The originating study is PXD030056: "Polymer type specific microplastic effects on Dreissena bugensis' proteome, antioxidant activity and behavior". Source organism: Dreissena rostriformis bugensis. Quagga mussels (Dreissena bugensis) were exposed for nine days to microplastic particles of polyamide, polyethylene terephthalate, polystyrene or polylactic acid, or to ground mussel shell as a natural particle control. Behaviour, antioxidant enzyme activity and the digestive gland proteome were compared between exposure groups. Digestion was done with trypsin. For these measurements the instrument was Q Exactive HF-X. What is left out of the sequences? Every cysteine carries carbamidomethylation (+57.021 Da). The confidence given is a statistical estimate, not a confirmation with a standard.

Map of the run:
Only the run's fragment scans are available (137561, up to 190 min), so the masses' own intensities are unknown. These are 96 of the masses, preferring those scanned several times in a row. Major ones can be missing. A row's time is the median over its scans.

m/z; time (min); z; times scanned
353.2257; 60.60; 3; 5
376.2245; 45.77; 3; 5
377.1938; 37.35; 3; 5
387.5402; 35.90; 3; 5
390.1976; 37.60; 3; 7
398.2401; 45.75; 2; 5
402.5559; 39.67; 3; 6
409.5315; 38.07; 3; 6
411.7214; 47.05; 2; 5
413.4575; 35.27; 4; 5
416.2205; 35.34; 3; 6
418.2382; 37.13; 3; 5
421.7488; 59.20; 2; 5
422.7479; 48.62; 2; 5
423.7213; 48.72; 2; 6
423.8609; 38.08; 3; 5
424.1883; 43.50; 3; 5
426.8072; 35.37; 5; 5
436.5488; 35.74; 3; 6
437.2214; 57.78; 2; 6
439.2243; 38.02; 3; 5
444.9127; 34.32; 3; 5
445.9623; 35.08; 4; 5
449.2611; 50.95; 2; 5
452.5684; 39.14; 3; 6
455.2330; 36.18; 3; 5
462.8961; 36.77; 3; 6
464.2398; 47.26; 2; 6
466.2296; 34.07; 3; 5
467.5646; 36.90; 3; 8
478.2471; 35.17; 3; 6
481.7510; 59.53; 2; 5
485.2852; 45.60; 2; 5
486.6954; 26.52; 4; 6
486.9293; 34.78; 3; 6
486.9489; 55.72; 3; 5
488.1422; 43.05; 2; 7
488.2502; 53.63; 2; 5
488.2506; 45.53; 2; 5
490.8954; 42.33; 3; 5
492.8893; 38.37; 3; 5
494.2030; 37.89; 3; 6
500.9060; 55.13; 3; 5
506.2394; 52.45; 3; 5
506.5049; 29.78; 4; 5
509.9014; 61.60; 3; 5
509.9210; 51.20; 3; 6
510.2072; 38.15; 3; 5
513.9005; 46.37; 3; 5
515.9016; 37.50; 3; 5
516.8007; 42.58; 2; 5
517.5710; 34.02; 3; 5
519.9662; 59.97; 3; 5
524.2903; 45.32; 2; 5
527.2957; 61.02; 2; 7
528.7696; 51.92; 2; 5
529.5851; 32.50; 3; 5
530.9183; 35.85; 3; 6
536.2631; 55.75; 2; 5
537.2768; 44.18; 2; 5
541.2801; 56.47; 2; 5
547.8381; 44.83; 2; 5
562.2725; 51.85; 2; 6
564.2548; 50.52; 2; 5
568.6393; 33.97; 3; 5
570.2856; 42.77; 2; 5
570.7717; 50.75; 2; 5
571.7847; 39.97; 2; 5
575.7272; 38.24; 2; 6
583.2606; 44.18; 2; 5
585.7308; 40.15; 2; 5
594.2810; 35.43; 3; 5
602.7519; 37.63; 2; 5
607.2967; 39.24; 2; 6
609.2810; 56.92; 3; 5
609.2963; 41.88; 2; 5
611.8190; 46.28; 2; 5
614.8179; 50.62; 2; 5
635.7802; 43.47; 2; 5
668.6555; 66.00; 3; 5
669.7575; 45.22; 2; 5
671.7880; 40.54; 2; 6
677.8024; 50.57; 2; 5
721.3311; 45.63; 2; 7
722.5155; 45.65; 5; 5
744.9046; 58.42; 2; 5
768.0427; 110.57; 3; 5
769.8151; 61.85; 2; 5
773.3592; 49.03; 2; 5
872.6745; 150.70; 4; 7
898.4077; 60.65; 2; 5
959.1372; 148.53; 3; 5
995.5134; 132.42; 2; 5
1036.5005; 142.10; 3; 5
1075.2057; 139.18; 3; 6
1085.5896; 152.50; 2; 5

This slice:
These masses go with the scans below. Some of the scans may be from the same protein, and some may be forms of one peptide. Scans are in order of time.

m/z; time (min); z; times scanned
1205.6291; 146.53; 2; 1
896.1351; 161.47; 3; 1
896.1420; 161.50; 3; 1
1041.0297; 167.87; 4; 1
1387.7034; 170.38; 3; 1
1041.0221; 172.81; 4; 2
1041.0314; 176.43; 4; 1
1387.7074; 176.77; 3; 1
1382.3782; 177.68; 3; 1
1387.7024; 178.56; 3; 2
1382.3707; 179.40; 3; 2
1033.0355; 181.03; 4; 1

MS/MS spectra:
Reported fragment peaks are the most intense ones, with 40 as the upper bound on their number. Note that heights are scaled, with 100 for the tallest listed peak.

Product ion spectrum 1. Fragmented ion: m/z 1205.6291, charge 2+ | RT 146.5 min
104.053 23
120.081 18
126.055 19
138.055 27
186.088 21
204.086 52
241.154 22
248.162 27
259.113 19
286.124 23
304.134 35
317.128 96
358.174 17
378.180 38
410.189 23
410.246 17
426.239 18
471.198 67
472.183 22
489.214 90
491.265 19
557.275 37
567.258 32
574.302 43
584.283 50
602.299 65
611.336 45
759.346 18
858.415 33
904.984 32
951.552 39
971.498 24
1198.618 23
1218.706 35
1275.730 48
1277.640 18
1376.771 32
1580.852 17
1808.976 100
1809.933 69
First choice: TAMGQIPMGFTGPAVLQVTYVTK, fairly high, 90%
Annotated peaks:
y17: 1808.976
MGQ internal: 317.128
b5: 489.214
b5-H2O: 471.198
b6: 602.299
b6-H2O: 584.283
y12: 1275.730
y5: 611.336
a6: 574.302
y8: 951.552
b3: 304.134
y11: 1218.706
y17++: 904.984
y13: 1376.771
y2: 248.162
b3-H2O: 286.124
Imm-M: 104.053
b5-NH3: 472.183
GQ internal: 186.088
Imm-F: 120.081
y15: 1580.852

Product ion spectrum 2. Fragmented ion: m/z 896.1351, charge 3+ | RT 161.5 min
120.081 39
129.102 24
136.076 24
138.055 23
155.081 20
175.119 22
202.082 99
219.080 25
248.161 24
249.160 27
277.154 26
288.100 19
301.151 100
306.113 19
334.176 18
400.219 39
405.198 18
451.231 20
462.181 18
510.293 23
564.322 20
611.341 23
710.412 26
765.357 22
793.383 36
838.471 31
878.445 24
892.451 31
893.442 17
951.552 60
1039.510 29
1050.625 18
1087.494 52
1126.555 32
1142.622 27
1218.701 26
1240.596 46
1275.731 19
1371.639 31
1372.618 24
Compared with scan 1, the neutral mass is about 276.14 Da heavier. Recurring here: that scan's y2, y5, y8, y11 and y12. Moved by the same mass: scan 1's b5 to 765.357 (b7 here), b6 to 878.445 (b8 here).
First choice: LYTAMGQIPMGFTGPAVLQVTYVTK, high, 99%
Annotated peaks:
y8: 951.552
Imm-F: 120.081
y7: 838.471
a2: 249.160
y11: 1218.701
b2: 277.154
y6: 710.412
Imm-Y: 136.076
y1-H2O: 129.102
y2: 248.161
b8: 878.445
y4: 510.293
y5: 611.341
b7: 765.357
y12: 1275.731
y9: 1050.625

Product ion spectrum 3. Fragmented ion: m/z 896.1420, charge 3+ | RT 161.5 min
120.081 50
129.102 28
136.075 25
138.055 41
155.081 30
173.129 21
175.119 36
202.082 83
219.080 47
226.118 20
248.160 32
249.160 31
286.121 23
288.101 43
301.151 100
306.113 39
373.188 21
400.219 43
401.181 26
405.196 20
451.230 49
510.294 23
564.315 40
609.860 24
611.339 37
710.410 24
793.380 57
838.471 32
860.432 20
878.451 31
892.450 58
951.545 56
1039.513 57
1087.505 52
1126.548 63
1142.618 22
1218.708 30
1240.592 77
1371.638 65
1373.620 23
The same precursor as scan 2 and at about the same time. Shared peaks include that scan's b8, y2, y4, y5, y6, y7, y8 and y11.
First choice: LYTAMGQIPMGFTGPAVLQVTYVTK, fairly high, 90%
Annotated peaks:
y8: 951.545
Imm-F: 120.081
y5: 611.339
y7: 838.471
y2: 248.160
b8: 878.451
a2: 249.160
y11: 1218.708
y1-H2O: 129.102
Imm-Y: 136.075
y6: 710.410
y11++: 609.860
y4: 510.294
PMG internal: 286.121
b8-H2O: 860.432
GPA internal: 226.118

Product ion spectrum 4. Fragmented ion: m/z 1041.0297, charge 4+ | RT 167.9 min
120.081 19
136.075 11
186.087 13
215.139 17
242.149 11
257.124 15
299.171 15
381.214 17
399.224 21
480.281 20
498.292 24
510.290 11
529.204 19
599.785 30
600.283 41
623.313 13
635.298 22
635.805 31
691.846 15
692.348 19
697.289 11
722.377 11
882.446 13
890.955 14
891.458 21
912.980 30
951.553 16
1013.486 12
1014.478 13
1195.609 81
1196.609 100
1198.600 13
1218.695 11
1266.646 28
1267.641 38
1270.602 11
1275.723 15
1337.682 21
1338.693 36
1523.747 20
First choice: TLTTVPDM[+15.9949]GEPSLTLYTAMGQIPM[+15.9949]GFTGPAVLQVTYVTK, very low, 35%; TLTTVPDMGEPSLTLYTAM[+15.9949]GQIPM[+15.9949]GFTGPAVLQVTYVTK, very low, 25%
The peaks do not settle the modification site.
Annotated peaks for the leading candidate:
y17++: 912.980
b5-H2O: 498.292
b4-H2O: 399.224
Imm-F: 120.081
b2: 215.139
y8: 951.553
y12: 1275.723
Imm-Y: 136.075
y11: 1218.695
y4: 510.290

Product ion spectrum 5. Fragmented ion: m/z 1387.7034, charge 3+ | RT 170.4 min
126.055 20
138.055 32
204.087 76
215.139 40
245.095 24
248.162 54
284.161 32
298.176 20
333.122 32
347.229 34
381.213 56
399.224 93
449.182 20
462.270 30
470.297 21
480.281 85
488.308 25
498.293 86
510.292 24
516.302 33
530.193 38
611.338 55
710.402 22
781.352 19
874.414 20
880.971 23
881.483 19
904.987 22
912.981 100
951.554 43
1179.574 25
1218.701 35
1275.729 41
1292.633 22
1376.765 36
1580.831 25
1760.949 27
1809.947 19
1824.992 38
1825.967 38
First choice: TLTTVPDM[+15.9949]GEPSLTLYTAMGQIPM[+15.9949]GFTGPAVLQVTYVTK, low, 50%; TLTTVPDMGEPSLTLYTAM[+15.9949]GQIPM[+15.9949]GFTGPAVLQVTYVTK, very low, 30%; TLTTVPDM[+15.9949]GEPSLTLYTAM[+15.9949]GQIPMGFTGPAVLQVTYVTK, very low, 10%
The peaks do not settle the modification site.
Annotated peaks for the leading candidate:
y17++: 912.981
b4-H2O: 399.224
b5-H2O: 498.293
y5: 611.338
y2: 248.162
y8: 951.554
y12: 1275.729
b2: 215.139
y13: 1376.765
y11: 1218.701
y3: 347.229
b5: 516.302
y17-CH4SO: 1760.949
a5: 488.308
PM[+15.9949] internal: 245.095
y4: 510.292
y6: 710.402
b3-H2O: 298.176
PM[+15.9949]GF internal: 449.182

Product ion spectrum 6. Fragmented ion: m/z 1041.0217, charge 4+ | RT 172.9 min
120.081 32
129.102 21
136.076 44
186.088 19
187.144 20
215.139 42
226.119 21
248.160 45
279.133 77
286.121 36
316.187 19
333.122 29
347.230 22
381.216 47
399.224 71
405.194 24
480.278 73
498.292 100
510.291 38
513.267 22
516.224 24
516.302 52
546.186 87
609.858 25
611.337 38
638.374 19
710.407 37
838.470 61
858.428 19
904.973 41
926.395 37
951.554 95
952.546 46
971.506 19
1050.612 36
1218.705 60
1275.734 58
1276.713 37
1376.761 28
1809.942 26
Compared with scan 3, this peptide measures about 1474.65 Da heavier. Shared peaks include scan 3's y2, y4, y5, y6, y7, y8, y11 and y11++.
First choice: TLTTVPDM[+15.9949]GEPSLTLYTAM[+15.9949]GQIPMGFTGPAVLQVTYVTK, medium, 70%; TLTTVPDM[+15.9949]GEPSLTLYTAMGQIPM[+15.9949]GFTGPAVLQVTYVTK, very low, 10%; TLTTVPDMGEPSLTLYTAM[+15.9949]GQIPM[+15.9949]GFTGPAVLQVTYVTK, very low, 5%
The peaks do not settle the modification site.
Annotated peaks for the leading candidate:
b5-H2O: 498.292
y8: 951.554
PDM[+15.9949]GE internal: 546.186
b4-H2O: 399.224
y7: 838.470
y11: 1218.705
y12: 1275.734
b5: 516.302
y2: 248.160
Imm-Y: 136.076
b2: 215.139
y17++: 904.973
y4: 510.291
y5: 611.337
y6: 710.407
PMG internal: 286.121
y9: 1050.612
Imm-F: 120.081
M[+15.9949]GQ internal: 333.122
y13: 1376.761
y11++: 609.858
y3: 347.230
GPA internal: 226.119
y1-H2O: 129.102
a2: 187.144
y12++: 638.374
b3: 316.187
GQ internal: 186.088

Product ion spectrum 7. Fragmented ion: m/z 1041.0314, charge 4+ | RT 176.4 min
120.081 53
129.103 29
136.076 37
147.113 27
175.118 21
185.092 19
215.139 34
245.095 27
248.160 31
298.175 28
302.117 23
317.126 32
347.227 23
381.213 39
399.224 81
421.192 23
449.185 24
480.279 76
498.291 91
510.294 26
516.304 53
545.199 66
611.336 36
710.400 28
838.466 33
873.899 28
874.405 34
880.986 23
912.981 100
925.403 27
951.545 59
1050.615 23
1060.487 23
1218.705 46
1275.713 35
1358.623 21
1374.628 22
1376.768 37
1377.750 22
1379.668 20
Against scan 3, the neutral mass is about 1474.69 Da heavier. The peaks in common include scan 3's y2, y4, y5, y6, y7, y8 and y11.
First choice: TLTTVPDM[+15.9949]GEPSLTLYTAMGQIPM[+15.9949]GFTGPAVLQVTYVTK, low, 60%; TLTTVPDMGEPSLTLYTAM[+15.9949]GQIPM[+15.9949]GFTGPAVLQVTYVTK, very low, 25%
The peaks do not settle the modification site.
Annotated peaks for the leading candidate:
y17++: 912.981
b5-H2O: 498.291
b4-H2O: 399.224
y8: 951.545
b5: 516.304
Imm-F: 120.081
y11: 1218.705
Imm-Y: 136.076
y13: 1376.768
y5: 611.336
y12: 1275.713
b2: 215.139
y7: 838.466
MGQ internal: 317.126
y2: 248.160
y1-H2O: 129.103
y6: 710.400
b3-H2O: 298.175
PM[+15.9949] internal: 245.095
y1: 147.113
y4: 510.294
PM[+15.9949]GF internal: 449.185
y9: 1050.615
PM[+15.9949]G internal: 302.117
y3: 347.227
PS internal: 185.092

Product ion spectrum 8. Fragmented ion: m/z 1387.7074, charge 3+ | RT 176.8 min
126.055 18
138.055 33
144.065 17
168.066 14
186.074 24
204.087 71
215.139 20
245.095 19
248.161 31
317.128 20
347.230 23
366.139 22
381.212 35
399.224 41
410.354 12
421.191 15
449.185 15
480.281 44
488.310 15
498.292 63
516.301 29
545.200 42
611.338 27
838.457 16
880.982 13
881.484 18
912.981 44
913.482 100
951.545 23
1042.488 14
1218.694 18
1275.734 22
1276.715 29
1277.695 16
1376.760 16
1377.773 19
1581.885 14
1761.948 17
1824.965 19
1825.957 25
Relative to scan 3, the neutral mass is about 1474.70 Da heavier. Recurring here: that scan's y2, y5, y7, y8 and y11.
First choice: TLTTVPDM[+15.9949]GEPSLTLYTAMGQIPM[+15.9949]GFTGPAVLQVTYVTK, low, 50%; TLTTVPDMGEPSLTLYTAM[+15.9949]GQIPM[+15.9949]GFTGPAVLQVTYVTK, very low, 35%
The peaks do not settle the modification site.
Annotated peaks for the leading candidate:
b5-H2O: 498.292
y17++: 912.981
b4-H2O: 399.224
y2: 248.161
b5: 516.301
y5: 611.338
y17 13C: 1825.957
y8: 951.545
y3: 347.230
y12: 1275.734
b2: 215.139
MGQ internal: 317.128
y17: 1824.965
y13 13C: 1377.773
y17-CH4SO++ 13C: 881.484
y11: 1218.694
y7: 838.457
y13: 1376.760
PM[+15.9949]GF internal: 449.185
a5: 488.310
y17-CH4SO++: 880.982

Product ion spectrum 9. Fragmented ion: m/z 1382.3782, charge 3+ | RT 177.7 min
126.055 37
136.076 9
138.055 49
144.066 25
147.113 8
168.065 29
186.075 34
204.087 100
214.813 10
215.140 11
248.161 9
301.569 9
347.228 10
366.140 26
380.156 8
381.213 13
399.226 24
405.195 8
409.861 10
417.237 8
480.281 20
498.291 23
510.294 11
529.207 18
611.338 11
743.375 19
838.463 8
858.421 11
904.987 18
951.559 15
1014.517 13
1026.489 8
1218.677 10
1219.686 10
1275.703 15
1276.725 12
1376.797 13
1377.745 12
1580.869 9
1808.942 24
Against scan 3, this peptide measures about 1458.71 Da heavier. The peaks in common include scan 3's y2, y4, y5, y7 and y8.
First choice: TLTTVPDM[+15.9949]GEPSLTLYTAMGQIPMGFTGPAVLQVTYVTK, low, 55%; TLTTVPDMGEPSLTLYTAM[+15.9949]GQIPMGFTGPAVLQVTYVTK, very low, 35%
The peaks do not settle the modification site.
Annotated peaks for the leading candidate:
y17: 1808.942
b4-H2O: 399.226
b5-H2O: 498.291
y17++: 904.987
y8: 951.559
y13: 1376.797
y5: 611.338
y4: 510.294
b2: 215.140
y3: 347.228
y15: 1580.869
y2: 248.161
Imm-Y: 136.076
y1: 147.113
b4: 417.237
y7: 838.463

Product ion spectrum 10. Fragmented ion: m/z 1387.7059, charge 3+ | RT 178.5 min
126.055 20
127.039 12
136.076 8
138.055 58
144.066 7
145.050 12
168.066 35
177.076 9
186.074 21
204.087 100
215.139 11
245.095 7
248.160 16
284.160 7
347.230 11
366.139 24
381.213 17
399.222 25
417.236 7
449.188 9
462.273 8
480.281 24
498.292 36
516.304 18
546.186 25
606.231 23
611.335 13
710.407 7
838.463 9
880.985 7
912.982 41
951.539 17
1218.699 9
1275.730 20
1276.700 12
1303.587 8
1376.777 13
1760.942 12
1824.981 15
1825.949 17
Relative to scan 3, this peptide measures about 1474.69 Da heavier. Recurring here: that scan's y2, y5, y6, y7, y8 and y11.
First choice: TLTTVPDM[+15.9949]GEPSLTLYTAMGQIPM[+15.9949]GFTGPAVLQVTYVTK, low, 55%; TLTTVPDMGEPSLTLYTAM[+15.9949]GQIPM[+15.9949]GFTGPAVLQVTYVTK, very low, 35%
The peaks do not settle the modification site.
Annotated peaks for the leading candidate:
y17++: 912.982
b5-H2O: 498.292
b4-H2O: 399.222
PDM[+15.9949]GE internal: 546.186
y12: 1275.730
b5: 516.304
y8: 951.539
y2: 248.160
y17: 1824.981
y13: 1376.777
y5: 611.335
y3: 347.230
b2: 215.139
y11: 1218.699
PM[+15.9949]GF internal: 449.188
y7: 838.463
Imm-Y: 136.076
b4: 417.236
y6: 710.407
y17-CH4SO++: 880.985

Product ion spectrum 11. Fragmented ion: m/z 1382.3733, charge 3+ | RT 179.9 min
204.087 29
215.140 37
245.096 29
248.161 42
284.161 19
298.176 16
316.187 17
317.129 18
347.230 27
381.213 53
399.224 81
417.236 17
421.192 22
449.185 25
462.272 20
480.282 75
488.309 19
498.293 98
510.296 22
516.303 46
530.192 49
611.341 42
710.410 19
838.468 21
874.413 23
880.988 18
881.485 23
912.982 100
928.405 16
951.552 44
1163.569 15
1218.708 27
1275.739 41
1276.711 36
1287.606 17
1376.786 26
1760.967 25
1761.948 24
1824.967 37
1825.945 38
Against scan 3, the neutral mass is about 1458.69 Da heavier. Shared peaks include scan 3's y2, y4, y5, y6, y7, y8 and y11.
First choice: TLTTVPDMGEPSLTLYTAMGQIPM[+15.9949]GFTGPAVLQVTYVTK, fairly high, 90%
Annotated peaks:
y17++: 912.982
b5-H2O: 498.293
b4-H2O: 399.224
PDMGE internal: 530.192
b5: 516.303
y8: 951.552
y5: 611.341
y2: 248.161
y12: 1275.739
b2: 215.140
y17: 1824.967
PM[+15.9949] internal: 245.096
y11: 1218.708
y3: 347.230
y13: 1376.786
y17-CH4SO: 1760.967
PM[+15.9949]GF internal: 449.185
y17-CH4SO++ 13C: 881.485
y4: 510.296
y7: 838.468
a5: 488.309
y6: 710.410
MGQ internal: 317.129
y17-CH4SO++: 880.988
b3: 316.187
b4: 417.236
b3-H2O: 298.176

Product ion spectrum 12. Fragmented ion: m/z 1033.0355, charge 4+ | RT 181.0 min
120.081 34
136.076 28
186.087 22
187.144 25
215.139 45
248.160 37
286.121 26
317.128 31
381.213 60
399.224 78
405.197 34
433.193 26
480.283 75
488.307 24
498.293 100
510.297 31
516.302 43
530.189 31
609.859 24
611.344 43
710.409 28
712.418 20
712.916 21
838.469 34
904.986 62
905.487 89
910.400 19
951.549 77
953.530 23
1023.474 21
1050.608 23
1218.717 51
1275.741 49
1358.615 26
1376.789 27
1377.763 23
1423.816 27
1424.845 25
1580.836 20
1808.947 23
Compared with scan 11, the neutral mass is about 15.99 Da lighter. Shared peaks include scan 11's y4, y5, y6, y7, y8, y11, y12 and y13. Shifted by that mass, divided by the ion's charge: scan 11's y17 to 1808.947, y17++ to 904.986.
First choice: TLTTVPDMGEPSLTLYTAMGQIPMGFTGPAVLQVTYVTK, fairly high, 90%
Annotated peaks:
b5-H2O: 498.293
y17++ 13C: 905.487
b4-H2O: 399.224
y8: 951.549
y17++: 904.986
y11: 1218.717
y12: 1275.741
b2: 215.139
b5: 516.302
y5: 611.344
y2: 248.160
y7: 838.469
Imm-F: 120.081
PDMGE internal: 530.189
MGQ internal: 317.128
y4: 510.297
Imm-Y: 136.076
y6: 710.409
y13: 1376.789
PMGF internal: 433.193
PMG internal: 286.121
a2: 187.144
y11++: 609.859
a5: 488.307
y9: 1050.608
y17: 1808.947
GQ internal: 186.087

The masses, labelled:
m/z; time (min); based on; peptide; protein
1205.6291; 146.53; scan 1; TAMGQIPMGFTGPAVLQVTYVTK; Uncharacterized protein (A0A9D4LBC7)
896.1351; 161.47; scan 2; LYTAMGQIPMGFTGPAVLQVTYVTK; Uncharacterized protein (A0A9D4LBC7)
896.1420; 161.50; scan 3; LYTAMGQIPMGFTGPAVLQVTYVTK; Uncharacterized protein (A0A9D4LBC7)
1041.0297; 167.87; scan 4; TLTTVPDM[+15.9949]GEPSLTLYTAMGQIPM[+15.9949]GFTGPAVLQVTYVTK (only a guess); Uncharacterized protein (A0A9D4LBC7), if the peptide is right
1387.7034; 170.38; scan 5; TLTTVPDM[+15.9949]GEPSLTLYTAMGQIPM[+15.9949]GFTGPAVLQVTYVTK (site uncertain); Uncharacterized protein (A0A9D4LBC7)
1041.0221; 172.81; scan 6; TLTTVPDM[+15.9949]GEPSLTLYTAM[+15.9949]GQIPMGFTGPAVLQVTYVTK (site uncertain); Uncharacterized protein (A0A9D4LBC7)
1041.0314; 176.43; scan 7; TLTTVPDM[+15.9949]GEPSLTLYTAMGQIPM[+15.9949]GFTGPAVLQVTYVTK (site uncertain); Uncharacterized protein (A0A9D4LBC7)
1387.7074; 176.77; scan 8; TLTTVPDM[+15.9949]GEPSLTLYTAMGQIPM[+15.9949]GFTGPAVLQVTYVTK (site uncertain); Uncharacterized protein (A0A9D4LBC7)
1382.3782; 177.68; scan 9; TLTTVPDM[+15.9949]GEPSLTLYTAMGQIPMGFTGPAVLQVTYVTK (site uncertain); Uncharacterized protein (A0A9D4LBC7)
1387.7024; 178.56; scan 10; TLTTVPDM[+15.9949]GEPSLTLYTAMGQIPM[+15.9949]GFTGPAVLQVTYVTK (site uncertain); Uncharacterized protein (A0A9D4LBC7)
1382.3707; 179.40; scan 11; TLTTVPDMGEPSLTLYTAMGQIPM[+15.9949]GFTGPAVLQVTYVTK; Uncharacterized protein (A0A9D4LBC7)
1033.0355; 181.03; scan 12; TLTTVPDMGEPSLTLYTAMGQIPMGFTGPAVLQVTYVTK; Uncharacterized protein (A0A9D4LBC7)

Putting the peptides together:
- Scans 1, 2, 3, 5, 6, 7, 8, 9, 10, 11 and 12: 3 peptides of Uncharacterized protein (DPMN_097920, A0A9D4LBC7, Dreissena polymorpha). These scans cover residues 99-137 of its 154 residues. Scan 4 may belong here too.